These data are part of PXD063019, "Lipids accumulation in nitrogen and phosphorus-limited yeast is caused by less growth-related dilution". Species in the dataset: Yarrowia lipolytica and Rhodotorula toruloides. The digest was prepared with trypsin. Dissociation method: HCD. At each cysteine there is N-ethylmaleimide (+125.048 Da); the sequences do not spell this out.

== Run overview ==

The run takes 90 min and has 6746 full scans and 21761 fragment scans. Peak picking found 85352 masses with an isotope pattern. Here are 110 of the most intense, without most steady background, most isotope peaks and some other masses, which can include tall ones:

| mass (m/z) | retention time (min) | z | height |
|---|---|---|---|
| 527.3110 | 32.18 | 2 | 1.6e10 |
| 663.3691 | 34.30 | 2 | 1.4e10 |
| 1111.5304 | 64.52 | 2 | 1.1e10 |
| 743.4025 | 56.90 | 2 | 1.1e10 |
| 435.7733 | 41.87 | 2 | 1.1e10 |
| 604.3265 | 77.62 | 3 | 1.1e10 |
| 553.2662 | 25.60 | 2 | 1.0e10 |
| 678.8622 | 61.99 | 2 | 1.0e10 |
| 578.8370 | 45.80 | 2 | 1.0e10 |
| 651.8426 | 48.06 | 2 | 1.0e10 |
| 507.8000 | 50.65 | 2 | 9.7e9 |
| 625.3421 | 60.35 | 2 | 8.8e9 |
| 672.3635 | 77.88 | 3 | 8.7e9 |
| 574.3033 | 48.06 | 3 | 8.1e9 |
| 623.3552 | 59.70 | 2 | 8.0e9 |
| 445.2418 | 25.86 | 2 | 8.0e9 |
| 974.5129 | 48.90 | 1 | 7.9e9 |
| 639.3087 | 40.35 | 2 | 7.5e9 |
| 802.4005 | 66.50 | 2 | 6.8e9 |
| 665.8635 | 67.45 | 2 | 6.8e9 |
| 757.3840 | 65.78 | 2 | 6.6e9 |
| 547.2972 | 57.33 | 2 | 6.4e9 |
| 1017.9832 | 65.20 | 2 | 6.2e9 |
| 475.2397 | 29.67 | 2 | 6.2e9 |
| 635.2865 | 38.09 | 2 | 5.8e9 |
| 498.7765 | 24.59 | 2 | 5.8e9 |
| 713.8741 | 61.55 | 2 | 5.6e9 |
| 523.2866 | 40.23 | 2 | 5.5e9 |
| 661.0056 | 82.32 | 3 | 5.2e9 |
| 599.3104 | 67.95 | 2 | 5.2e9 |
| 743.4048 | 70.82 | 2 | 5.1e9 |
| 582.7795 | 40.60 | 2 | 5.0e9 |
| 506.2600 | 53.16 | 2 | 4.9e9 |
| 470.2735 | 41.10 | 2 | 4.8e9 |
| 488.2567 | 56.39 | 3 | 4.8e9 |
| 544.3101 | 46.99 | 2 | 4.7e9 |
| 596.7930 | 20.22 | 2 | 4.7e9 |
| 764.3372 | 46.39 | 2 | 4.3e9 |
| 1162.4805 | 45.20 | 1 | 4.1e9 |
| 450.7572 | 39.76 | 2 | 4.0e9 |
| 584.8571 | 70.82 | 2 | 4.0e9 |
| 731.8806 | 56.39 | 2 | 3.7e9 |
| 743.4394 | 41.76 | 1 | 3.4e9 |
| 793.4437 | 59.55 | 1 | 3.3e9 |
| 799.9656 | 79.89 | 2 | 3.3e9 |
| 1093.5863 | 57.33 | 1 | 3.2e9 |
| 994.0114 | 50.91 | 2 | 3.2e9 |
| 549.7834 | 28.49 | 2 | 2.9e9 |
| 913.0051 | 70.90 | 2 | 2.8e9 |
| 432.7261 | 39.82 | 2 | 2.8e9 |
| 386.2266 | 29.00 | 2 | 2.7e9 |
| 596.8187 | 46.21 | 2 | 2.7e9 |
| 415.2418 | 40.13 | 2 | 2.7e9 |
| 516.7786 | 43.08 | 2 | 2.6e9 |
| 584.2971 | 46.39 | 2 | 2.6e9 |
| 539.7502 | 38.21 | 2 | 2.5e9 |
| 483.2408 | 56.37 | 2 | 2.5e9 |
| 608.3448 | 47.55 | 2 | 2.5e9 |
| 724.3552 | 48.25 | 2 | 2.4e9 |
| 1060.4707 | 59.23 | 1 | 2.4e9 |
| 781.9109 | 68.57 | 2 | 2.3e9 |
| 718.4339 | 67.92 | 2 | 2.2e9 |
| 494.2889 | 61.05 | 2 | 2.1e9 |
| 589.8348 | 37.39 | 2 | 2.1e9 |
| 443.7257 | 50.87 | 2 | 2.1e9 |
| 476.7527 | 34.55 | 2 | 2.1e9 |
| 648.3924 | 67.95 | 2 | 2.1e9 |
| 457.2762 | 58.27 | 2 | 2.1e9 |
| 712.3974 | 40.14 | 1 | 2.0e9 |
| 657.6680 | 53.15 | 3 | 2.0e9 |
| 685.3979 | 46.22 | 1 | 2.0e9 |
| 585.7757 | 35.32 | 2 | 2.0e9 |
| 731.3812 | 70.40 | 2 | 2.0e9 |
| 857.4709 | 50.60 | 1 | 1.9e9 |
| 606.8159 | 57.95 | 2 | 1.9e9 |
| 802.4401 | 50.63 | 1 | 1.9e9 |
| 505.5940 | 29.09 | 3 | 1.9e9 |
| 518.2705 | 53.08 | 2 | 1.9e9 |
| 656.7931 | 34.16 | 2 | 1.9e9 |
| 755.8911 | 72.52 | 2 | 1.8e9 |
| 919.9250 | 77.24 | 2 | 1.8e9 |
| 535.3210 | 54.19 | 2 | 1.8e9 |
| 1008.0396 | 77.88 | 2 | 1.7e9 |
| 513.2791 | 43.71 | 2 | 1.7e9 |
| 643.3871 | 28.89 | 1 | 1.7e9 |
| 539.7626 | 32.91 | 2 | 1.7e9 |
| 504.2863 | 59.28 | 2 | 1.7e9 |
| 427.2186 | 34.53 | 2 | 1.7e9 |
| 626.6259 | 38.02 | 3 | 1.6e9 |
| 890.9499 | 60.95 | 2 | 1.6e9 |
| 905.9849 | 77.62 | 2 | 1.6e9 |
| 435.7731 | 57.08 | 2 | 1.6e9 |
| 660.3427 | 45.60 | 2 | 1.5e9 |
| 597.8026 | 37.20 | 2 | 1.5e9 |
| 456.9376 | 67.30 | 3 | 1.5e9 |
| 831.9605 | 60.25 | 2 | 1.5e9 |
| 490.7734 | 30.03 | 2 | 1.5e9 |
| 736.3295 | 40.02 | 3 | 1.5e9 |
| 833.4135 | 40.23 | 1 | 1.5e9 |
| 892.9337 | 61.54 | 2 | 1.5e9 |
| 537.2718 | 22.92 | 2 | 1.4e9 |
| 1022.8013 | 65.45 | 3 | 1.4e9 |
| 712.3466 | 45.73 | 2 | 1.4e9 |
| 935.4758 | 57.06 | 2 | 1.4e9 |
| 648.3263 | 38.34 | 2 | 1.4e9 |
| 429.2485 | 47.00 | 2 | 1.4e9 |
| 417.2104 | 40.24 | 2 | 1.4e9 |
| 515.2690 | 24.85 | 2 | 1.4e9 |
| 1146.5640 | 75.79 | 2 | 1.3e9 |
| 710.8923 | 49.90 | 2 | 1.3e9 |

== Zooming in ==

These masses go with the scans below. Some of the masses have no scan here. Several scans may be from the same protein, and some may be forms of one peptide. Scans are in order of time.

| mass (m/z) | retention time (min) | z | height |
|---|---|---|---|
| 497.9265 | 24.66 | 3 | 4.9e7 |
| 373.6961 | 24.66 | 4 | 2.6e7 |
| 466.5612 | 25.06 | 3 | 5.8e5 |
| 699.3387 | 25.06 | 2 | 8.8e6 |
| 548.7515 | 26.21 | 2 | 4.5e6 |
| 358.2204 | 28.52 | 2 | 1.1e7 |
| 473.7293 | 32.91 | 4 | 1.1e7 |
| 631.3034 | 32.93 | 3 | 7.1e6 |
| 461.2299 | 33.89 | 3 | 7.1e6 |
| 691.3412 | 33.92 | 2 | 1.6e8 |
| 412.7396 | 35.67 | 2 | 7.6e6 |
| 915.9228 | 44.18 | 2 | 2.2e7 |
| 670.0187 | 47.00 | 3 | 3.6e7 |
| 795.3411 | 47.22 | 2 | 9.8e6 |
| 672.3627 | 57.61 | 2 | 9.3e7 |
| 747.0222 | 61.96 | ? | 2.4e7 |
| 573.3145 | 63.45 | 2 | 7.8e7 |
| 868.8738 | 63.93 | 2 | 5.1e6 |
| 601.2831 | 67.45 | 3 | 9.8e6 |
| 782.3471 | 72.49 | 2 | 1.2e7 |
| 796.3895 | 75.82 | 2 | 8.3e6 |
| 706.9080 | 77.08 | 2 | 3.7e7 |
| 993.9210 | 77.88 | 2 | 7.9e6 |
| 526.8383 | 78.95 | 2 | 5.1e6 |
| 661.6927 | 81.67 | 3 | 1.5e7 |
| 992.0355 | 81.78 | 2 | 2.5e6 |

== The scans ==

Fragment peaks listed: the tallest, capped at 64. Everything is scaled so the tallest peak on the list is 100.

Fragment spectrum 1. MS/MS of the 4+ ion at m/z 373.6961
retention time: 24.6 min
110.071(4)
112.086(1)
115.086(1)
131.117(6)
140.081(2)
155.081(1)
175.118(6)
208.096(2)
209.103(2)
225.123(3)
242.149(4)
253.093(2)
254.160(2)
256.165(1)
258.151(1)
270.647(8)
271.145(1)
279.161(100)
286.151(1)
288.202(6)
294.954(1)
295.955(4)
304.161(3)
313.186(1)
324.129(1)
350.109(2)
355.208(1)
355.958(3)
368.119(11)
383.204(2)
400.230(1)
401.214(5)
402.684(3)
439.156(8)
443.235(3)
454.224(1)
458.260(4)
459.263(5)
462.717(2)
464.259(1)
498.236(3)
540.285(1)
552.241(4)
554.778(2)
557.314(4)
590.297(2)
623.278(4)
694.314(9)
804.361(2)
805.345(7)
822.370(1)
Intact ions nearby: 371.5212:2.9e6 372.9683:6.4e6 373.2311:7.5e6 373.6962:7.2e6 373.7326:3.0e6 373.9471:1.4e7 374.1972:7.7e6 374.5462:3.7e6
Peak assignments: 175.12 -> y1 +R; 304.16 -> y2 +E; 557.31 -> y4 +PR; 279.16 -> y4^2; 462.72 -> y7^2 +HDD; 498.24 -> y8^2 +A; 554.78 -> y9^2 +L; 590.30 -> y10^2 +A; 242.15 -> b2 +LQ; 313.19 -> b3 +A; 286.15 -> y2-18; 443.24 -> y3-17; 540.29 -> y4-17; 270.65 -> y4-17^2; 225.12 -> b2-17; 209.10 -> int(AH); 253.09 -> int(HD); 254.16 -> int(PR); 256.17 -> int(AAL); 324.13 -> int(AHD); 368.12 -> int(HDD); 383.20 -> int(PRE); 439.16 -> int(AHDD); 110.07 -> H immonium; 112.09 -> R-17 immonium
Proposed sequence: LQAALAHDDPRER
Certainty: very high

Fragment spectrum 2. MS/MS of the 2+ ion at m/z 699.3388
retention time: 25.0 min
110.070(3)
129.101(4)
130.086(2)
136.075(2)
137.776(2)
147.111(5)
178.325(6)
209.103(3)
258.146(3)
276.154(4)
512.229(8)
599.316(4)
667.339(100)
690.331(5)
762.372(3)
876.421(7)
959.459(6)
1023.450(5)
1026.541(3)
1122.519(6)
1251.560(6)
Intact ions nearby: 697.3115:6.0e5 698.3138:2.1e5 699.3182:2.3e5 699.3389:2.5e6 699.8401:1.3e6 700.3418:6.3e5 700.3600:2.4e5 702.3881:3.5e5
Peak assignments: 147.11 -> y1 +K; 276.15 -> y2 +E; 599.32 -> b5; 762.37 -> b6 +Y; 876.42 -> b7 +N; 1023.45 -> b8 +M[Oxidation]; 512.23 -> b8^2; 1122.52 -> b9 +V; 1251.56 -> b10 +E; 129.10 -> y1-18; 130.09 -> y1-17; 258.15 -> y2-18; 667.34 -> precursor-64^2; 690.33 -> precursor-18^2; 136.08 -> Y immonium
Proposed sequence: RALEEYNM[Oxidation]VEK
Certainty: very high

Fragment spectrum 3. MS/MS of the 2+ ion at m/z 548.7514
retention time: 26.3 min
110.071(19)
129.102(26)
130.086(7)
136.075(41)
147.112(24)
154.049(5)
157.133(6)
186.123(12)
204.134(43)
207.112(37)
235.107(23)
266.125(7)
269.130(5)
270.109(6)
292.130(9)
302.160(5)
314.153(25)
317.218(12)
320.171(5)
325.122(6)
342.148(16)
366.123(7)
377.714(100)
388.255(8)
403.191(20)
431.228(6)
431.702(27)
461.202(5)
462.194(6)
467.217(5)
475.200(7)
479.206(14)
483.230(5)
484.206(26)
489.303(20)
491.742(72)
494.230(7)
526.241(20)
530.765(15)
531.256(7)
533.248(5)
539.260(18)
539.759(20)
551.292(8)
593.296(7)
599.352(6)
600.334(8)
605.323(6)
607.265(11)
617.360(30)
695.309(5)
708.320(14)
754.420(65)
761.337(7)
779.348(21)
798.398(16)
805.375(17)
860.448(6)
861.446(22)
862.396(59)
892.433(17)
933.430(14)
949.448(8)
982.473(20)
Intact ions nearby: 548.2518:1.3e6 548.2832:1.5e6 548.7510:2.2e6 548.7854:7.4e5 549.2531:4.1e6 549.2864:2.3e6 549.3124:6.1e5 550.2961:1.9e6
Peak assignments: 147.11 -> y1 +K; 494.23 -> y4 +EAM[Oxidation]; 593.30 -> y5 +V; 708.32 -> y6 +D; 805.38 -> y7 +P; 403.19 -> y7^2; 862.40 -> y8 +G; 431.70 -> y8^2; 933.43 -> y9 +A; 467.22 -> y9^2; 235.11 -> b2 +YA; 292.13 -> b3 +G; 129.10 -> y1-18; 130.09 -> y1-17; 798.40 -> y8-64; 207.11 -> a2; 270.11 -> int(GPD); 136.08 -> Y immonium
Proposed sequence: YAGPDVEAM[Oxidation]K
Certainty: very high
Apparently also in the isolation window: LCHQTALGK (2+, m/z 548.28): 204.13 -> y2; 317.22 -> y3; 342.15 -> b2; 388.26 -> y4; 479.21 -> b3; 489.30 -> y5; 607.27 -> b4; 617.36 -> y6; 754.42 -> y7; 779.35 -> b6; 892.43 -> b7; 982.47 -> y8

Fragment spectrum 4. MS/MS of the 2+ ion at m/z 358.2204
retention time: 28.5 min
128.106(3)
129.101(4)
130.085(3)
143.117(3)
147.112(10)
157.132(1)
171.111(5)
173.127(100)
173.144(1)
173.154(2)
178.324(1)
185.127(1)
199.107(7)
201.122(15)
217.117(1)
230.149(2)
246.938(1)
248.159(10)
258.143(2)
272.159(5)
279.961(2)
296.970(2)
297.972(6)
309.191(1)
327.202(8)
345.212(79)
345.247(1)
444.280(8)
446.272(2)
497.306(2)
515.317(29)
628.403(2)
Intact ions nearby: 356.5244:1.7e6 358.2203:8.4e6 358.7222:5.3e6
Peak assignments: 147.11 -> y1 +K; 248.16 -> y2 +T; 345.21 -> y3 +P; 444.28 -> y4 +V; 515.32 -> y5 +A; 628.40 -> y6 +L; 201.12 -> b2 +SL; 272.16 -> b3 +A; 129.10 -> y1-18; 130.09 -> y1-17; 230.15 -> y2-18; 327.20 -> y3-18; 497.31 -> y5-18; 173.13 -> a2; 143.12 -> int(AV-28); 157.13 -> int(LA-28); 171.11 -> int(AV); 185.13 -> int(LA); 199.11 -> int(PT)
Proposed sequence: SLAVPTK
Certainty: very high

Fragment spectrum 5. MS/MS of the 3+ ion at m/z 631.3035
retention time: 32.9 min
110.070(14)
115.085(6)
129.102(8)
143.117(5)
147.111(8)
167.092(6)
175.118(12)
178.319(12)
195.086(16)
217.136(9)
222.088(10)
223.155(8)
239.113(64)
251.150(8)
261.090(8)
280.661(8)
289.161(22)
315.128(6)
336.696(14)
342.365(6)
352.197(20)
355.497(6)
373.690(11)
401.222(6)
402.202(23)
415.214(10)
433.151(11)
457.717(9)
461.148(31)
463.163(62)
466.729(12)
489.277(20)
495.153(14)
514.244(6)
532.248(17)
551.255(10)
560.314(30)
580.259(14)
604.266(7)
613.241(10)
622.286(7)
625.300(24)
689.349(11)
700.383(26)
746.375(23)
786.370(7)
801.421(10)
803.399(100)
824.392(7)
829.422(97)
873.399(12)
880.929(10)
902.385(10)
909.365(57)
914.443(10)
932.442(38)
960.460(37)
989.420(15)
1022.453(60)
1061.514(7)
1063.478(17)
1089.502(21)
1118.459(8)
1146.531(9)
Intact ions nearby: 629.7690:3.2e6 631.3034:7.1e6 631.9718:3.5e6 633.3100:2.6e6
Peak assignments: 147.11 -> y1 +K; 489.28 -> y4 +GRE; 560.31 -> y5 +A; 280.66 -> y5^2; 689.35 -> y6 +E; 746.38 -> y7 +G; 373.69 -> y7^2; 803.40 -> y8 +G; 402.20 -> y8^2; 932.44 -> y9 +E; 466.73 -> y9^2; 1063.48 -> y10 +M; 532.25 -> y10^2; 824.39 -> y15^2; 880.93 -> y16^2 +L; 700.38 -> b6; 829.42 -> b7 +E; 415.21 -> b7^2; 960.46 -> b8 +M; 1089.50 -> b9 +E; 1146.53 -> b10 +G; 873.40 -> b16^2; 129.10 -> y1-18; 786.37 -> y8-17; 914.44 -> y9-18; 457.72 -> y9-18^2; 217.14 -> a2; 801.42 -> a7; 1061.51 -> a9; 625.30 -> precursor-18^3; 261.09 -> int(EM); 315.13 -> int(GGEA)
Proposed sequence: MLREGLEMEGGEAGREK
Certainty: very high

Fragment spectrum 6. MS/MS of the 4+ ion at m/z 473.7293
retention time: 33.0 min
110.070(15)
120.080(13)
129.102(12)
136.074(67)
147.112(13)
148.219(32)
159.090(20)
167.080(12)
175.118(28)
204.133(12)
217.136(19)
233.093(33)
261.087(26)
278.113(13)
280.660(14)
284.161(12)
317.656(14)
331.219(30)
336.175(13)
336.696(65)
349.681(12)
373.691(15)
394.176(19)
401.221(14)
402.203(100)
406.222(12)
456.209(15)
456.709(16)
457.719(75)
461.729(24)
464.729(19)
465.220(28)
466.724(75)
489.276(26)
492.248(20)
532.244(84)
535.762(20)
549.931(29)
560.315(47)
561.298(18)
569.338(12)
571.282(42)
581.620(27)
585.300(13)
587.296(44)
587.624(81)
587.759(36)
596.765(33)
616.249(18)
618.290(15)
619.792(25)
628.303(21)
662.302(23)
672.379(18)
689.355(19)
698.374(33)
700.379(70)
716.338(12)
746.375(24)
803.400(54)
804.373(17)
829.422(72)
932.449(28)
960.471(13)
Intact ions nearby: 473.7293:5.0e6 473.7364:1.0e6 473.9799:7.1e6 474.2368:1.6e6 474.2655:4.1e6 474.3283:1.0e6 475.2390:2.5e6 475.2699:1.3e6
Same neutral mass as scan 5, at another charge and at about the same time. Recurring here: that scan's y6, y7, y7^2, y8, y8^2, y9, y9^2 and y10^2.
Peak assignments: 147.11 -> y1 +K; 489.28 -> y4 +GRE; 560.32 -> y5 +A; 280.66 -> y5^2; 689.36 -> y6 +E; 746.38 -> y7 +G; 373.69 -> y7^2; 803.40 -> y8 +G; 402.20 -> y8^2; 932.45 -> y9 +E; 466.72 -> y9^2; 532.24 -> y10^2 +M; 596.77 -> y11^2 +E; 549.93 -> y15^3; 587.62 -> y16^3 +L; 587.30 -> b5; 700.38 -> b6 +L; 829.42 -> b7 +E; 960.47 -> b8 +M; 129.10 -> y1-18; 336.18 -> y6-18^2; 457.72 -> y9-18^2; 587.76 -> y11-18^2; 217.14 -> a2; 233.09 -> int(EM-28); 261.09 -> int(EM)
Proposed sequence: MLREGLEMEGGEAGREK
Certainty: very high

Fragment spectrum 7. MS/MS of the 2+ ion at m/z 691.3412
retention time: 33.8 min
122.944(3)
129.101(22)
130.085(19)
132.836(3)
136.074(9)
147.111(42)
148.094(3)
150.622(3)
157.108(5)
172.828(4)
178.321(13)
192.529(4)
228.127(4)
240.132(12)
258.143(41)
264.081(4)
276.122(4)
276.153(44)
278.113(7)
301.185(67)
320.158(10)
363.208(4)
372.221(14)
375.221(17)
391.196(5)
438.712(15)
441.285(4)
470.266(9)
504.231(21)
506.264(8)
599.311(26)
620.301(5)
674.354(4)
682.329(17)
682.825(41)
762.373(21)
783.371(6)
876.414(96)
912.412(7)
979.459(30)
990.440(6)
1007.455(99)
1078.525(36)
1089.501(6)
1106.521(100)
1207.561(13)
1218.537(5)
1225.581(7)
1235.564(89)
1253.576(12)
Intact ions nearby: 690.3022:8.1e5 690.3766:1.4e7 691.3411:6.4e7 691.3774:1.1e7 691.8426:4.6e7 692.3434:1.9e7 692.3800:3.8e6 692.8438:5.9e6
Against scan 2, this peptide measures about 16.00 Da lighter. Shared peaks include that scan's b5, b6, b7, y1 and y2. Shifted by that mass, divided by the ion's charge: scan 2's b8 to 1007.46, b8^2 to 504.23, b9 to 1106.52, b10 to 1235.56.
Peak assignments: 147.11 -> y1 +K; 276.15 -> y2 +E; 375.22 -> y3 +V; 506.26 -> y4 +M; 620.30 -> y5 +N; 783.37 -> y6 +Y; 912.41 -> y7 +E; 470.27 -> b4; 599.31 -> b5 +E; 762.37 -> b6 +Y; 876.41 -> b7 +N; 438.71 -> b7^2; 1007.46 -> b8 +M; 504.23 -> b8^2; 1106.52 -> b9 +V; 1235.56 -> b10 +E; 129.10 -> y1-18; 130.09 -> y1-17; 258.14 -> y2-18; 1207.56 -> y10-18; 1089.50 -> b9-17; 1218.54 -> b10-17; 979.46 -> a8; 1078.53 -> a9; 682.33 -> precursor-18^2; 682.83 -> precursor-17^2; 278.11 -> int(YN); 136.07 -> Y immonium
Proposed sequence: RALEEYNMVEK
Certainty: very high

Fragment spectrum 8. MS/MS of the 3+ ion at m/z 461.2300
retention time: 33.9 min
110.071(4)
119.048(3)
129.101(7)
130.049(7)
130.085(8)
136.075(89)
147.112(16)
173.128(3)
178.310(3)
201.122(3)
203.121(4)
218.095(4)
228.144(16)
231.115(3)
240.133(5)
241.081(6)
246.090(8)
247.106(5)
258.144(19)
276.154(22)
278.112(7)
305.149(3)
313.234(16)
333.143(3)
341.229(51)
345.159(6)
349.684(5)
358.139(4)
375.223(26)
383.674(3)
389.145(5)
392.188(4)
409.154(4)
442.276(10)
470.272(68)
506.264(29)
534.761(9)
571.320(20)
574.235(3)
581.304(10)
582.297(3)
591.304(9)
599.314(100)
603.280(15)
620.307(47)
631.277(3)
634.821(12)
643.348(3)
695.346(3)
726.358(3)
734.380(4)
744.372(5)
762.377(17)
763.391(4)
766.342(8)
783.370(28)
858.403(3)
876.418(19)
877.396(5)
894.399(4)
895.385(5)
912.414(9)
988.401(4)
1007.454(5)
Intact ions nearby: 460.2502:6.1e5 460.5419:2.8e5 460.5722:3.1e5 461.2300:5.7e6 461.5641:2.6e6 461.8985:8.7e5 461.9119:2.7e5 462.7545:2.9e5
Same neutral mass as scan 7, in a different charge state and at about the same time. Recurring here: that scan's b8, y1, y2, y3, y4, y5, y6 and y7.
Peak assignments: 147.11 -> y1 +K; 276.15 -> y2 +E; 375.22 -> y3 +V; 506.26 -> y4 +M; 620.31 -> y5 +N; 783.37 -> y6 +Y; 392.19 -> y6^2; 912.41 -> y7 +E; 228.14 -> b2 +RA; 341.23 -> b3 +L; 470.27 -> b4 +E; 599.31 -> b5 +E; 762.38 -> b6 +Y; 876.42 -> b7 +N; 1007.45 -> b8 +M; 129.10 -> y1-18; 130.09 -> y1-17; 258.14 -> y2-18; 603.28 -> y5-17; 766.34 -> y6-17; 383.67 -> y6-17^2; 894.40 -> y7-18; 895.39 -> y7-17; 581.30 -> b5-18; 744.37 -> b6-18; 858.40 -> b7-18; 313.23 -> a3; 442.28 -> a4; 571.32 -> a5; 734.38 -> a6; 203.12 -> int(MV-28); 218.10 -> int(NM-28); 231.12 -> int(MV); 246.09 -> int(NM); 278.11 -> int(YN); 345.16 -> int(NMV); 409.15 -> int(YNM); 136.08 -> Y immonium
Proposed sequence: RALEEYNMVEK
Certainty: very high

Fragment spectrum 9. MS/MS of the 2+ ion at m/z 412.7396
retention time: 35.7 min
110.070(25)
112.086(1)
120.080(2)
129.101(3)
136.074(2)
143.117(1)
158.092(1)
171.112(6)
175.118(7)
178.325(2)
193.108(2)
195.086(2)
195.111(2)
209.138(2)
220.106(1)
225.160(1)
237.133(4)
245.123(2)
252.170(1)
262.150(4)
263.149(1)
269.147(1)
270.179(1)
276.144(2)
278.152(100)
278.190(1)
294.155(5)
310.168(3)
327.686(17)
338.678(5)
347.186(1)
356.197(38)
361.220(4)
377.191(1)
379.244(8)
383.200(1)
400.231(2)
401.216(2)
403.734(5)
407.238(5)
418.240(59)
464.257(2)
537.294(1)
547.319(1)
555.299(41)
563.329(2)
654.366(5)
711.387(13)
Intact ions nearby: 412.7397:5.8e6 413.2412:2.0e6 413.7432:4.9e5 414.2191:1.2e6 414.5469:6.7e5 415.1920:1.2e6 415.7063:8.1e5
Peak assignments: 175.12 -> y1 +R; 262.15 -> y2 +S; 361.22 -> y3 +V; 418.24 -> y4 +G; 555.30 -> y5 +H; 278.15 -> y5^2; 654.37 -> y6 +V; 327.69 -> y6^2; 711.39 -> y7 +G; 356.20 -> y7^2; 171.11 -> b2 +LG; 270.18 -> b3 +V; 407.24 -> b4 +H; 464.26 -> b5 +G; 563.33 -> b6 +V; 158.09 -> y1-17; 245.12 -> y2-17; 400.23 -> y4-18; 401.22 -> y4-17; 269.15 -> y5-18^2; 252.17 -> b3-18; 143.12 -> a2; 379.24 -> a4; 403.73 -> precursor-18^2; 195.09 -> int(HG); 209.14 -> int(VH-28); 237.13 -> int(VH); 294.16 -> int(GVH); 110.07 -> H immonium; 112.09 -> R-17 immonium
Proposed sequence: LGVHGVSR
Certainty: high
Competing matches: IGVHGVSR (very low)

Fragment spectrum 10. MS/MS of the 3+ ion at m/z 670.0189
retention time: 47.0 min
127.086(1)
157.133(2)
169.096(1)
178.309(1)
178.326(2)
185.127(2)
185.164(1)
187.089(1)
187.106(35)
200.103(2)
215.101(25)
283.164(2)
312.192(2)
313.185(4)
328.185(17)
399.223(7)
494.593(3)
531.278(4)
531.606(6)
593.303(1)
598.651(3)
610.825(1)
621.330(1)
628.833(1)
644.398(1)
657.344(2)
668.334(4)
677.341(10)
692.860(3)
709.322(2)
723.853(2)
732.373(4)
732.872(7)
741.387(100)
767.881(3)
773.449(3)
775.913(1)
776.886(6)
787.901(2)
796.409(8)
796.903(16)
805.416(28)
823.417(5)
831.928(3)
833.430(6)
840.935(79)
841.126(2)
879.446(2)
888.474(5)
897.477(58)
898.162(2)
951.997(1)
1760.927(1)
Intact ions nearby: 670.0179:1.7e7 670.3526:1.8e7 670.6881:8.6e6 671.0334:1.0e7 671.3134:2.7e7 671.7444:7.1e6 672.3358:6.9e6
Peak assignments: 773.45 -> y6; 888.47 -> y7 +D; 628.83 -> y10^2 +PRD; 657.34 -> y11^2 +G; 692.86 -> y12^2 +A; 741.39 -> y13^2 +P; 805.42 -> y14^2 +Q; 840.94 -> y15^2 +A; 897.48 -> y16^2 +L; 598.65 -> y16^3; 215.10 -> b2 +DV; 328.19 -> b3 +L; 399.22 -> b4 +A; 732.87 -> y13-17^2; 796.41 -> y14-18^2; 796.90 -> y14-17^2; 831.93 -> y15-18^2; 187.11 -> a2; 157.13 -> int(LA-28); 169.10 -> int(PA); 185.13 -> int(LA); 200.10 -> int(AQ); 313.19 -> int(LAQ)
Proposed sequence: DVLAQPAGPRDDELLRDK
Certainty: very high

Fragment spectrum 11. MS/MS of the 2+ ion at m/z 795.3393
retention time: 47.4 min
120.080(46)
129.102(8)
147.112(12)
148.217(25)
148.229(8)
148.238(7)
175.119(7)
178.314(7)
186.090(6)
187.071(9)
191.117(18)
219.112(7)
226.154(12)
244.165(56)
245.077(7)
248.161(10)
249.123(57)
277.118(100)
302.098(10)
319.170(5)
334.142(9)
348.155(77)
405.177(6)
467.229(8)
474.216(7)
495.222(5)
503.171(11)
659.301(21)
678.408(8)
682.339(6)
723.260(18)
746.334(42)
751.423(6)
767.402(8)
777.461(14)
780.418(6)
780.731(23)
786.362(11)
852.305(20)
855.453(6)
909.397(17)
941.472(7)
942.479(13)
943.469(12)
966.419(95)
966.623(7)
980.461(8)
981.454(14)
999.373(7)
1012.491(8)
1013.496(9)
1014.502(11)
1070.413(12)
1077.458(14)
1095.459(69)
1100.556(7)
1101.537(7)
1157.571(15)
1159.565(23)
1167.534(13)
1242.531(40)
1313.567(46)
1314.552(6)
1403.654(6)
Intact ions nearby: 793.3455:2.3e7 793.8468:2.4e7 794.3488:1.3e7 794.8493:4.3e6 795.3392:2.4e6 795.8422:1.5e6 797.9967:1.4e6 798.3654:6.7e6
Peak assignments: 147.11 -> y1 +K; 244.17 -> y2 +P; 474.22 -> y4 +DD; 659.30 -> y6 +GQ; 746.33 -> y7 +S; 909.40 -> y8 +Y; 966.42 -> y9 +G; 1095.46 -> y10 +E; 1242.53 -> y11 +F; 1313.57 -> y12 +A; 277.12 -> b2 +FE; 348.16 -> b3 +A; 495.22 -> b4 +F; 129.10 -> y1-18; 226.15 -> y2-18; 1077.46 -> y10-18; 249.12 -> a2; 467.23 -> a4; 187.07 -> int(EG); 191.12 -> int(AF-28); 219.11 -> int(AF); 334.14 -> int(FEG); 405.18 -> int(AFEG); 120.08 -> F immonium
Proposed sequence: FEAFEGYSGQDDPK
Certainty: very high

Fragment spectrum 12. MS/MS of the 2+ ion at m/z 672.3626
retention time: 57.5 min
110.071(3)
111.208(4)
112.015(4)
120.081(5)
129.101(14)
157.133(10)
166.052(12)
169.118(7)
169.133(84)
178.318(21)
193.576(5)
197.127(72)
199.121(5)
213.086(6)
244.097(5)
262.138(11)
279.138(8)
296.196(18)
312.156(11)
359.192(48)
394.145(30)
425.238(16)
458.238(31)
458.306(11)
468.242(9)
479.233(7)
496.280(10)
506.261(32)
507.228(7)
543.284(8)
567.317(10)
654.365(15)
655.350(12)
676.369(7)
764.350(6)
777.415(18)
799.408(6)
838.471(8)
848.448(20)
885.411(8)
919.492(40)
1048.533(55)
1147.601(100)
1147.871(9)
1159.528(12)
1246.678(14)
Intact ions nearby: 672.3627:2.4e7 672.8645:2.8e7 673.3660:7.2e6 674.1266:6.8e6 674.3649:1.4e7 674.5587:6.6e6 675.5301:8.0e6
Peak assignments: 262.14 -> y2 +DK; 359.19 -> y3 +P; 506.26 -> y4 +F; 676.37 -> y6 +AV; 777.42 -> y7 +T; 848.45 -> y8 +A; 919.49 -> y9 +A; 1048.53 -> y10 +E; 1147.60 -> y11 +V; 1246.68 -> y12 +V; 197.13 -> b2 +PV; 296.20 -> b3 +V; 425.24 -> b4 +E; 496.28 -> b5 +A; 567.32 -> b6 +A; 838.47 -> b9 +TAV; 129.10 -> y1-18; 169.13 -> a2; 213.09 -> int(PD); 120.08 -> F immonium
Proposed sequence: PVVEAATAVFPDK
Certainty: very high

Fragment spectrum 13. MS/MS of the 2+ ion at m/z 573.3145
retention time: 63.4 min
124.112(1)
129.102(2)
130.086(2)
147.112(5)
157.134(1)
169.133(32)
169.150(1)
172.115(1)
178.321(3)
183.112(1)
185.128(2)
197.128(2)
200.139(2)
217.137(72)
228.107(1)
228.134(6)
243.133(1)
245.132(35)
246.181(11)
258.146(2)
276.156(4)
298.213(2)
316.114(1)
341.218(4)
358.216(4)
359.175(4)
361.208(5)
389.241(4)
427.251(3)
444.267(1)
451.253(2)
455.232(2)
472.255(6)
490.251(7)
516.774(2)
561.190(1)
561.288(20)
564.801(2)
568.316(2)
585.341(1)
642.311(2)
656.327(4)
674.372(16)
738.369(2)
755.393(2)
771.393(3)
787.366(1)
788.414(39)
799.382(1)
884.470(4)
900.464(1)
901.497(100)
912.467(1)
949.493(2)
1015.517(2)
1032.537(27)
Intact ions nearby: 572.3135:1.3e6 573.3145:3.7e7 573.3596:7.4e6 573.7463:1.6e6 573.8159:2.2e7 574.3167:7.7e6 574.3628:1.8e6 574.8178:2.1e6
Peak assignments: 147.11 -> y1 +K; 246.18 -> y2 +V; 361.21 -> y3 +D; 490.25 -> y4 +E; 561.29 -> y5 +A; 674.37 -> y6 +L; 788.41 -> y7 +N; 901.50 -> y8 +L; 451.25 -> y8^2; 1032.54 -> y9 +M; 516.77 -> y9^2; 245.13 -> b2 +IM; 358.22 -> b3 +L; 472.26 -> b4 +N; 585.34 -> b5 +L; 129.10 -> y1-18; 130.09 -> y1-17; 771.39 -> y7-17; 884.47 -> y8-17; 1015.52 -> y9-17; 455.23 -> b4-17; 568.32 -> b5-17; 217.14 -> a2; 444.27 -> a4; 564.80 -> precursor-17^2; 157.13 -> int(LA-28); 185.13 -> int(LA); 200.14 -> int(LN-28); 228.13 -> int(LN); 316.11 -> int(AED); 341.22 -> int(LNL); 359.18 -> int(MLN)
Proposed sequence: IMLNLAEDVK
Certainty: very high

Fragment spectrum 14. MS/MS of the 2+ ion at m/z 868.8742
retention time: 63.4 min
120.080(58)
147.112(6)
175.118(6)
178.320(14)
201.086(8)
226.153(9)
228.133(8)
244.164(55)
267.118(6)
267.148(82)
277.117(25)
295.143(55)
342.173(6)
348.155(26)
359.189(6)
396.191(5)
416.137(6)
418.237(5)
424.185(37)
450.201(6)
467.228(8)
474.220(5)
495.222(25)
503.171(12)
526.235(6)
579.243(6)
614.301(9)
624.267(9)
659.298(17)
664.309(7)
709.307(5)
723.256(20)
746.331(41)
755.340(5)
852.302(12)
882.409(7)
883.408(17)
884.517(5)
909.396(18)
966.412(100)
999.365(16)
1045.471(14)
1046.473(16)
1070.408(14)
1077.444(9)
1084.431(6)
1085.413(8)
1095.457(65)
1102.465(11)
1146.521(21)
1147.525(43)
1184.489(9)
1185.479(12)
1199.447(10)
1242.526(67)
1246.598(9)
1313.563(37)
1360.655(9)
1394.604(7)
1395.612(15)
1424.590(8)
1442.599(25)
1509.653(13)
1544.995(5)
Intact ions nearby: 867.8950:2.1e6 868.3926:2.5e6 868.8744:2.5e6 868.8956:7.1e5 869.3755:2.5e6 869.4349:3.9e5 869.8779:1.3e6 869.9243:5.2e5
Relative to scan 11, the neutral mass is about 147.07 Da heavier. The peaks in common include that scan's y4, y6, y7, y8, y9, y10, y11 and y12. Shifted by that mass: that scan's b2 to 424.19 (b3 here), b3 to 495.22 (b4 here).
Peak assignments: 147.11 -> y1 +K; 244.16 -> y2 +P; 359.19 -> y3 +D; 474.22 -> y4 +D; 659.30 -> y6 +GQ; 746.33 -> y7 +S; 909.40 -> y8 +Y; 966.41 -> y9 +G; 1095.46 -> y10 +E; 1242.53 -> y11 +F; 1313.56 -> y12 +A; 1442.60 -> y13 +E; 295.14 -> b2 +FF; 424.19 -> b3 +E; 495.22 -> b4 +A; 226.15 -> y2-18; 1077.44 -> y10-18; 1424.59 -> y13-18; 267.15 -> a2; 396.19 -> a3; 467.23 -> a4; 201.09 -> int(EA); 277.12 -> int(FE); 348.16 -> int(FEA); 416.14 -> int(GQDD); 120.08 -> F immonium
Proposed sequence: FFEAFEGYSGQDDPK
Certainty: very high

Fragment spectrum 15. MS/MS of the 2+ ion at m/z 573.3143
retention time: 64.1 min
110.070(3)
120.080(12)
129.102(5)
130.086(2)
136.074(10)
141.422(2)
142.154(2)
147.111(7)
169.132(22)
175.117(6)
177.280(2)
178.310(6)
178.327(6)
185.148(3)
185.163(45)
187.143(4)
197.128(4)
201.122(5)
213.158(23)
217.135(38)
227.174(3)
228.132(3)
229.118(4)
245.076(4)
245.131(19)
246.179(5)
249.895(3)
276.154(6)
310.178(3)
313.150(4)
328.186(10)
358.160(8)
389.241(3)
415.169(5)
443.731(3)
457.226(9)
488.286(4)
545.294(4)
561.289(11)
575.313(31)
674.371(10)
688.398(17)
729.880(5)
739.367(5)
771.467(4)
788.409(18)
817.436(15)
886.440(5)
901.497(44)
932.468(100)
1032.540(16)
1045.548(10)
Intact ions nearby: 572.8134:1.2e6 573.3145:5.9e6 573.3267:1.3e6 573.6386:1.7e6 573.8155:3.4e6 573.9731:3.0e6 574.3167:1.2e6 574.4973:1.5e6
The same precursor as scan 13. Recurring here: scan 13's b2, y1, y2, y5, y6, y7, y8 and y9.
Peak assignments: 147.11 -> y1 +K; 246.18 -> y2 +V; 561.29 -> y5 +AED; 674.37 -> y6 +L; 788.41 -> y7 +N; 901.50 -> y8 +L; 1032.54 -> y9 +M; 245.13 -> b2 +IM; 129.10 -> y1-18; 130.09 -> y1-17; 217.14 -> a2
Proposed sequence: IMLNLAEDVK
Certainty: very high

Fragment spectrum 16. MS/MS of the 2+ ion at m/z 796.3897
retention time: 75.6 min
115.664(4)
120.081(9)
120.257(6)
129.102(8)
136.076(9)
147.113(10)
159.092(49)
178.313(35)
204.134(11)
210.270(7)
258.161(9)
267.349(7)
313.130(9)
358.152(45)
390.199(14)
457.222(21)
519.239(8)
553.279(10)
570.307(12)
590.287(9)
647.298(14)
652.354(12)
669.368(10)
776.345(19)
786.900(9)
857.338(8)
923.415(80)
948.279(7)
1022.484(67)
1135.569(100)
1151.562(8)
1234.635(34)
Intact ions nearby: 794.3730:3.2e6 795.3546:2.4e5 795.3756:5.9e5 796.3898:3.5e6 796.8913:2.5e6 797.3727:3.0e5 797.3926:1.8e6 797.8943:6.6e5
Peak assignments: 147.11 -> y1 +K; 204.13 -> y2 +G; 390.20 -> y4 +GE; 519.24 -> y5 +E; 647.30 -> y6 +Q; 776.35 -> y7 +E; 923.42 -> y8 +F; 1022.48 -> y9 +V; 1135.57 -> y10 +L; 1234.64 -> y11 +V; 358.15 -> b3 +GNW; 457.22 -> b4 +V; 570.31 -> b5 +L; 669.37 -> b6 +V; 129.10 -> y1-18; 553.28 -> b5-17; 652.35 -> b6-17; 120.08 -> F immonium; 159.09 -> W immonium
Proposed sequence: GNWVLVFEQEGEGK
Certainty: very high

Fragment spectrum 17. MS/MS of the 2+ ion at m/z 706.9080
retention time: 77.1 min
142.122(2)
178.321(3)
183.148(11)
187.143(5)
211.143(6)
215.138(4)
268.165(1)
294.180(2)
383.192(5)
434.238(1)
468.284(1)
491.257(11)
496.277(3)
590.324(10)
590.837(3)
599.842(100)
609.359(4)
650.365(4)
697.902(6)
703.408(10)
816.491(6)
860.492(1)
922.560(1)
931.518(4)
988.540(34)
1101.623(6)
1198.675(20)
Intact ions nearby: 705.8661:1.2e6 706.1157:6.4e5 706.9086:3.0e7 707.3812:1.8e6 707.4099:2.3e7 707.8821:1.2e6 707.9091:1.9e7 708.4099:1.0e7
Peak assignments: 434.24 -> y4; 491.26 -> y5 +G; 590.32 -> y6 +V; 703.41 -> y7 +L; 816.49 -> y8 +L; 931.52 -> y9 +D; 988.54 -> y10 +G; 1101.62 -> y11 +I; 1198.68 -> y12 +P; 599.84 -> y12^2; 650.37 -> y13^2 +T; 215.14 -> b2 +LT; 922.56 -> b9; 590.84 -> y12-18^2; 294.18 -> b3-18; 187.14 -> a2; 697.90 -> precursor-18^2; 183.15 -> int(PI-28); 211.14 -> int(PI); 268.17 -> int(PIG); 383.19 -> int(PIGD); 496.28 -> int(PIGDL); 609.36 -> int(PIGDLL)
Proposed sequence: LTPIGDLLVGSTAR
Certainty: very high

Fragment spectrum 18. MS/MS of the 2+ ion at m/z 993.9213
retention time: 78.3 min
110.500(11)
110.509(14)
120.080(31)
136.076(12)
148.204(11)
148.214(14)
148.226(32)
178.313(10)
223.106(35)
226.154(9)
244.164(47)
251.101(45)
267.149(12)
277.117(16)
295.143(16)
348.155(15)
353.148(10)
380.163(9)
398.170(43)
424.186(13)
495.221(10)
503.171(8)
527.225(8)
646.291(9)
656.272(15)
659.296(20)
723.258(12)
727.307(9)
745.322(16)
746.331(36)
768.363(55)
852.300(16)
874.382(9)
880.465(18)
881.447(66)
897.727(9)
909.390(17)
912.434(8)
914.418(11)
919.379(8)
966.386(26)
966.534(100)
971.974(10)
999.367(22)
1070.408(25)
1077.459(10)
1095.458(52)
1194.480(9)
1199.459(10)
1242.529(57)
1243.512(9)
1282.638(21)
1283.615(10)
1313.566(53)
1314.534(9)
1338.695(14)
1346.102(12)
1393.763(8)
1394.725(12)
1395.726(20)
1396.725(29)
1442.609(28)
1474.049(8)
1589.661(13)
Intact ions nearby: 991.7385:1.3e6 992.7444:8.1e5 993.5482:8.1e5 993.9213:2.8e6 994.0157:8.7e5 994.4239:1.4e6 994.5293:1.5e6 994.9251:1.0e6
Compared with scan 14, this peptide measures about 250.09 Da heavier. Recurring here: scan 14's y2, y6, y7, y8, y10, y11, y12 and y13. Moved by the same mass: scan 14's b4 to 745.32 (b6 here).
Peak assignments: 244.16 -> y2 +PK; 659.30 -> y6; 746.33 -> y7 +S; 909.39 -> y8 +Y; 1095.46 -> y10 +EG; 1242.53 -> y11 +F; 1313.57 -> y12 +A; 1442.61 -> y13 +E; 1589.66 -> y14 +F; 251.10 -> b2 +SY; 398.17 -> b3 +F; 745.32 -> b6 +FEA; 226.15 -> y2-18; 1077.46 -> y10-18; 380.16 -> b3-18; 527.23 -> b4-18; 656.27 -> b5-18; 727.31 -> b6-18; 874.38 -> b7-18; 223.11 -> a2; 267.15 -> int(FF-28); 277.12 -> int(FE); 295.14 -> int(FF); 348.16 -> int(FEA); 424.19 -> int(FFE); 495.22 -> int(FFEA); 120.08 -> F immonium; 136.08 -> Y immonium
Proposed sequence: SYFFEAFEGYSGQDDPK
Certainty: very high

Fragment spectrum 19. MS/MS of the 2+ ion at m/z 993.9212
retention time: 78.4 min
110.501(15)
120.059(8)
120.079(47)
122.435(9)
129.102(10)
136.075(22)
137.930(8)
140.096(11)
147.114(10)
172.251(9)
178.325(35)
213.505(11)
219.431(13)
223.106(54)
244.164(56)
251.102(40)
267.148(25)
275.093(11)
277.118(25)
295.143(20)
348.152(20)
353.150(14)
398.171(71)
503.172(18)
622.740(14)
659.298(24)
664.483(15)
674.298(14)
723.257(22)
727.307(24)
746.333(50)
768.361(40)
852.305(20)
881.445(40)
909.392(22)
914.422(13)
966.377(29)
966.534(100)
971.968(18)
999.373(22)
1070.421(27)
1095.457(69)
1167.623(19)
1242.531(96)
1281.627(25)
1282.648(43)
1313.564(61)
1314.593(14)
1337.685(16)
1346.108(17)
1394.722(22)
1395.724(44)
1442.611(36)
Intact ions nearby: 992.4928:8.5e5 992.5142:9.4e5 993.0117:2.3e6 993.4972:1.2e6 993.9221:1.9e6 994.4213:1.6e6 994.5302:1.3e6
The same precursor as scan 18 and at about the same time. The peaks in common include scan 18's y2, y6, y7, y8, y10, y11, y12 and y13.
Peak assignments: 147.11 -> y1 +K; 244.16 -> y2 +P; 659.30 -> y6; 746.33 -> y7 +S; 909.39 -> y8 +Y; 1095.46 -> y10 +EG; 1242.53 -> y11 +F; 1313.56 -> y12 +A; 1442.61 -> y13 +E; 251.10 -> b2 +SY; 398.17 -> b3 +F; 129.10 -> y1-18; 727.31 -> b6-18; 223.11 -> a2; 267.15 -> int(FF-28); 277.12 -> int(FE); 295.14 -> int(FF); 120.08 -> F immonium; 136.08 -> Y immonium
Proposed sequence: SYFFEAFEGYSGQDDPK
Certainty: very high

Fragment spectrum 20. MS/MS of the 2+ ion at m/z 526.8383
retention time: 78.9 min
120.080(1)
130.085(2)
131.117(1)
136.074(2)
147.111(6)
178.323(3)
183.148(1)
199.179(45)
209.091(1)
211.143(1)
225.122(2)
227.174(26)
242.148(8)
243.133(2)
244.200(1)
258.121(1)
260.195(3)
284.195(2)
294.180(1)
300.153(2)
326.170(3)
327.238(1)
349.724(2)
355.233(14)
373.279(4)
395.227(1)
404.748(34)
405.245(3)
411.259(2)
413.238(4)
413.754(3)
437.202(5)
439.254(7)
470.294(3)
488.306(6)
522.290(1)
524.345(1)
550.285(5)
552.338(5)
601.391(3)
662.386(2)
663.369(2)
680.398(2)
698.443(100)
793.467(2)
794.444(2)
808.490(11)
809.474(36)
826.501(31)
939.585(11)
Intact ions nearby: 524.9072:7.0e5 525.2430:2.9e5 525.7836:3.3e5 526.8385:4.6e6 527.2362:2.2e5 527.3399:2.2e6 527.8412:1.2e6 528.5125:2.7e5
Peak assignments: 147.11 -> y1 +K; 260.20 -> y2 +I; 373.28 -> y3 +L; 488.31 -> y4 +D; 601.39 -> y5 +L; 698.44 -> y6 +P; 349.72 -> y6^2; 826.50 -> y7 +Q; 413.75 -> y7^2; 939.59 -> y8 +L; 470.29 -> y8^2; 227.17 -> b2 +IL; 355.23 -> b3 +Q; 680.40 -> b6 +PLD; 130.09 -> y1-17; 808.49 -> y7-18; 809.47 -> y7-17; 404.75 -> y7-18^2; 405.25 -> y7-17^2; 662.39 -> b6-18; 663.37 -> b6-17; 199.18 -> a2; 327.24 -> a3; 183.15 -> int(PL-28); 211.14 -> int(PL); 242.15 -> int(LQ); 326.17 -> int(PLD); 439.25 -> int(PLDL); 552.34 -> int(PLDLI)
Proposed sequence: ILQPLDLIK
Certainty: very high

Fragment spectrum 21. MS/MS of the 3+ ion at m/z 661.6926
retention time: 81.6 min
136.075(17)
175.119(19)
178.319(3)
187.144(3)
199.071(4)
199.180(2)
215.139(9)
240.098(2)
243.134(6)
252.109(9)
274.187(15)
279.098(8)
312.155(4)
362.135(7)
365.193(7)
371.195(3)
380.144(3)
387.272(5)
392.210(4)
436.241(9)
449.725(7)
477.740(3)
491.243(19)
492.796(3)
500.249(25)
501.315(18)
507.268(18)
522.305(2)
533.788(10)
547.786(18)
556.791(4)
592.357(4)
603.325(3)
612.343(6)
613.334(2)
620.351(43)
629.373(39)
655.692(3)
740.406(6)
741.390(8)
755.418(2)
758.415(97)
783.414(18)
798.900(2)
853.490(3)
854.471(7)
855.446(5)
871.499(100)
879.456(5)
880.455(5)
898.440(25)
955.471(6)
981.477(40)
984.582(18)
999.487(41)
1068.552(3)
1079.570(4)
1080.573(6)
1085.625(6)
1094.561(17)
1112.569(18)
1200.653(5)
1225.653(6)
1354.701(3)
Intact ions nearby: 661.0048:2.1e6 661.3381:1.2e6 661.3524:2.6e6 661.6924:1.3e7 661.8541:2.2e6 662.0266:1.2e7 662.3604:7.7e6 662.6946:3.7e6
Peak assignments: 175.12 -> y1 +R; 274.19 -> y2 +V; 387.27 -> y3 +L; 501.32 -> y4 +N; 629.37 -> y5 +Q; 758.42 -> y6 +E; 871.50 -> y7 +L; 984.58 -> y8 +L; 492.80 -> y8^2; 1085.63 -> y9 +T; 1200.65 -> y10 +D; 252.11 -> b2 +NH; 365.19 -> b3 +L; 507.27 -> b5 +AA; 620.35 -> b6 +L; 783.41 -> b7 +Y; 392.21 -> b7^2; 898.44 -> b8 +D; 449.73 -> b8^2; 999.49 -> b9 +T; 500.25 -> b9^2; 1112.57 -> b10 +L; 556.79 -> b10^2; 1225.65 -> b11 +L; 613.33 -> b11^2; 1354.70 -> b12 +E; 798.90 -> b14^2 +QN; 855.45 -> b15^2 +L; 612.34 -> y5-17; 740.41 -> y6-18; 741.39 -> y6-17; 371.20 -> y6-17^2; 853.49 -> y7-18; 854.47 -> y7-17; 603.33 -> b6-17; 981.48 -> b9-18; 491.24 -> b9-18^2; 1094.56 -> b10-18; 547.79 -> b10-18^2; 592.36 -> a6; 755.42 -> a7; 655.69 -> precursor-18^3; 187.14 -> int(TL-28); 215.14 -> int(TL); 243.13 -> int(LE); 279.10 -> int(YD); 362.14 -> int(YDT-18); 380.14 -> int(YDT); 136.08 -> Y immonium
Proposed sequence: NHLAALYDTLLEQNLVR
Certainty: very high

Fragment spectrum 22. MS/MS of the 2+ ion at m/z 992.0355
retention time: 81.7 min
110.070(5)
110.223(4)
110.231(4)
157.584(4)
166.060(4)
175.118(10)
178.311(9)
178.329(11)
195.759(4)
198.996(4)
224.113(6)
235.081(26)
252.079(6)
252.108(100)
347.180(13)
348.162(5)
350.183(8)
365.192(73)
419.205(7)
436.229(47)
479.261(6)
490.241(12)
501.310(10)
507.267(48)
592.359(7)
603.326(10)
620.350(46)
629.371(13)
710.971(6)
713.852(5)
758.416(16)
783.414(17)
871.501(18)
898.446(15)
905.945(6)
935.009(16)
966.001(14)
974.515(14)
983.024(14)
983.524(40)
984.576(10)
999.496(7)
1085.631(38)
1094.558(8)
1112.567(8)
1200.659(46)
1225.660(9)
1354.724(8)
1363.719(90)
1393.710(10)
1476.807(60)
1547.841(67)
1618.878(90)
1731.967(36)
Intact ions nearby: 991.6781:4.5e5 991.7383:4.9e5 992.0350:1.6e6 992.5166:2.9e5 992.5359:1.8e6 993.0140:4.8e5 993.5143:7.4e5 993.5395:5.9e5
Same neutral mass as scan 21, at another charge and at about the same time. Recurring here: scan 21's y1, y4, y5, y6, y7, y8, y9 and y10.
Peak assignments: 175.12 -> y1 +R; 501.31 -> y4 +NLV; 629.37 -> y5 +Q; 758.42 -> y6 +E; 871.50 -> y7 +L; 984.58 -> y8 +L; 1085.63 -> y9 +T; 1200.66 -> y10 +D; 1363.72 -> y11 +Y; 1476.81 -> y12 +L; 1547.84 -> y13 +A; 1618.88 -> y14 +A; 1731.97 -> y15 +L; 935.01 -> y16^2 +H; 252.11 -> b2 +NH; 365.19 -> b3 +L; 436.23 -> b4 +A; 507.27 -> b5 +A; 620.35 -> b6 +L; 783.41 -> b7 +Y; 898.45 -> b8 +D; 999.50 -> b9 +T; 1112.57 -> b10 +L; 1225.66 -> b11 +L; 235.08 -> b2-17; 347.18 -> b3-18; 348.16 -> b3-17; 419.21 -> b4-17; 490.24 -> b5-17; 603.33 -> b6-17; 1094.56 -> b10-18; 224.11 -> a2; 592.36 -> a6; 983.02 -> precursor-18^2; 983.52 -> precursor-17^2; 110.07 -> H immonium
Proposed sequence: NHLAALYDTLLEQNLVR
Certainty: very high

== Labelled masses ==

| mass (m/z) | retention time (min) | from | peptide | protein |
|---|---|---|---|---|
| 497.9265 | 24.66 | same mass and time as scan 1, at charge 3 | LQAALAHDDPRER | BY PROTMAP: gi|647401714|emb|CDR48069.1| RHTO0S16e00606g1_1 [Rhodosporidium toruloides] (A0A0K3CGU6) |
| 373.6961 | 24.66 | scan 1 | LQAALAHDDPRER | BY PROTMAP: gi|647401714|emb|CDR48069.1| RHTO0S16e00606g1_1 [Rhodosporidium toruloides] (A0A0K3CGU6) |
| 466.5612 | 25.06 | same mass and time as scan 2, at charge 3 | RALEEYNM[Oxidation]VEK | BY PROTMAP: gi|342320670|gb|EGU12609.1| Proteophosphoglycan ppg4 [Rhodotorula glutinis ATCC 204091] (A0A0K3C8L8) |
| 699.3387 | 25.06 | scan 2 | RALEEYNM[Oxidation]VEK | BY PROTMAP: gi|342320670|gb|EGU12609.1| Proteophosphoglycan ppg4 [Rhodotorula glutinis ATCC 204091] (A0A0K3C8L8) |
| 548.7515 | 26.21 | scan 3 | YAGPDVEAM[Oxidation]K | BY PROTMAP: gi|647401714|emb|CDR48069.1| RHTO0S16e00606g1_1 [Rhodosporidium toruloides] (A0A0K3CGU6) |
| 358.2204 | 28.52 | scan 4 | SLAVPTK | BY PROTMAP: gi|342320670|gb|EGU12609.1| Proteophosphoglycan ppg4 [Rhodotorula glutinis ATCC 204091] (A0A0K3C8L8) |
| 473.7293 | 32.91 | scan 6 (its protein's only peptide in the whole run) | MLREGLEMEGGEAGREK | GDT1 family protein (A0A2T0ADY9) (rests on one peptide) |
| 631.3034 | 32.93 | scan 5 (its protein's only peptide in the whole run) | MLREGLEMEGGEAGREK | GDT1 family protein (A0A2T0ADY9) (rests on one peptide) |
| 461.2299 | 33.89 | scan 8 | RALEEYNMVEK | BY PROTMAP: gi|342320670|gb|EGU12609.1| Proteophosphoglycan ppg4 [Rhodotorula glutinis ATCC 204091] (A0A0K3C8L8) |
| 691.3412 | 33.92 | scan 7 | RALEEYNMVEK | BY PROTMAP: gi|342320670|gb|EGU12609.1| Proteophosphoglycan ppg4 [Rhodotorula glutinis ATCC 204091] (A0A0K3C8L8) |
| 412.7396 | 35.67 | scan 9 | LGVHGVSR | BY PROTMAP: gi|342320670|gb|EGU12609.1| Proteophosphoglycan ppg4 [Rhodotorula glutinis ATCC 204091] (A0A0K3C8L8) |
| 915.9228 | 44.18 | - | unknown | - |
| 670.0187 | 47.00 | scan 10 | DVLAQPAGPRDDELLRDK | BY PROTMAP: gi|647401714|emb|CDR48069.1| RHTO0S16e00606g1_1 [Rhodosporidium toruloides] (A0A0K3CGU6) |
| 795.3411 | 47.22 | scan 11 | FEAFEGYSGQDDPK | BY PROTMAP: gi|647401714|emb|CDR48069.1| RHTO0S16e00606g1_1 [Rhodosporidium toruloides] (A0A0K3CGU6) |
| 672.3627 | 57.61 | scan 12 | PVVEAATAVFPDK | BY PROTMAP: gi|342320670|gb|EGU12609.1| Proteophosphoglycan ppg4 [Rhodotorula glutinis ATCC 204091] (A0A0K3C8L8) |
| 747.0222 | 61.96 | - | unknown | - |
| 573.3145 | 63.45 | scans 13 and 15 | IMLNLAEDVK | BY PROTMAP: gi|647401714|emb|CDR48069.1| RHTO0S16e00606g1_1 [Rhodosporidium toruloides] (A0A0K3CGU6) |
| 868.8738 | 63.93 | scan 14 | FFEAFEGYSGQDDPK | BY PROTMAP: gi|647401714|emb|CDR48069.1| RHTO0S16e00606g1_1 [Rhodosporidium toruloides] (A0A0K3CGU6) |
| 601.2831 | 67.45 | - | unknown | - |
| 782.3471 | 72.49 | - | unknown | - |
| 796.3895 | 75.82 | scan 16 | GNWVLVFEQEGEGK | Methyltransferase domain-containing protein (A0A0K3CFT1) |
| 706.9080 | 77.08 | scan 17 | LTPIGDLLVGSTAR | Mitochondrial carrier domain-containing protein (A0A2T0AH89) |
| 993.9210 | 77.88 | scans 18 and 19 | SYFFEAFEGYSGQDDPK | BY PROTMAP: gi|647401714|emb|CDR48069.1| RHTO0S16e00606g1_1 [Rhodosporidium toruloides] (A0A0K3CGU6) |
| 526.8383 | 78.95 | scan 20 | ILQPLDLIK | Mitochondrial carrier domain-containing protein (A0A2T0AH89) |
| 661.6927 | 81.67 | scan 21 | NHLAALYDTLLEQNLVR | BY PROTMAP: gi|647401714|emb|CDR48069.1| RHTO0S16e00606g1_1 [Rhodosporidium toruloides] (A0A0K3CGU6) |
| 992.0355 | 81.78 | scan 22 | NHLAALYDTLLEQNLVR | BY PROTMAP: gi|647401714|emb|CDR48069.1| RHTO0S16e00606g1_1 [Rhodosporidium toruloides] (A0A0K3CGU6) |

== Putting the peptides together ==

- Scans 1, 3, 10, 11, 13, 14, 15, 18, 19, 21 and 22: 8 peptides of BY PROTMAP: gi|647401714|emb|CDR48069.1| RHTO0S16e00606g1_1 [Rhodosporidium toruloides] (FGENESH: predicted gene_9.131, A0A0K3CGU6). These scans cover residues 11-23, 29-46, 229-245, 258-267, 278-287 and 320-336 of its 422 residues.
- Scans 2, 4, 7, 8, 9 and 12: 4 peptides of BY PROTMAP: gi|342320670|gb|EGU12609.1| Proteophosphoglycan ppg4 [Rhodotorula glutinis ATCC 204091] (FGENESH: predicted gene_1.681, A0A0K3C8L8). These scans cover residues 227-237, 701-707, 921-933 and 952-959 of its 1120 residues.
- Scans 17 and 20: 2 peptides of Mitochondrial carrier domain-containing protein (AAT19DRAFT_8434, A0A2T0AH89). These scans cover residues 43-51 and 164-177 of its 368 residues.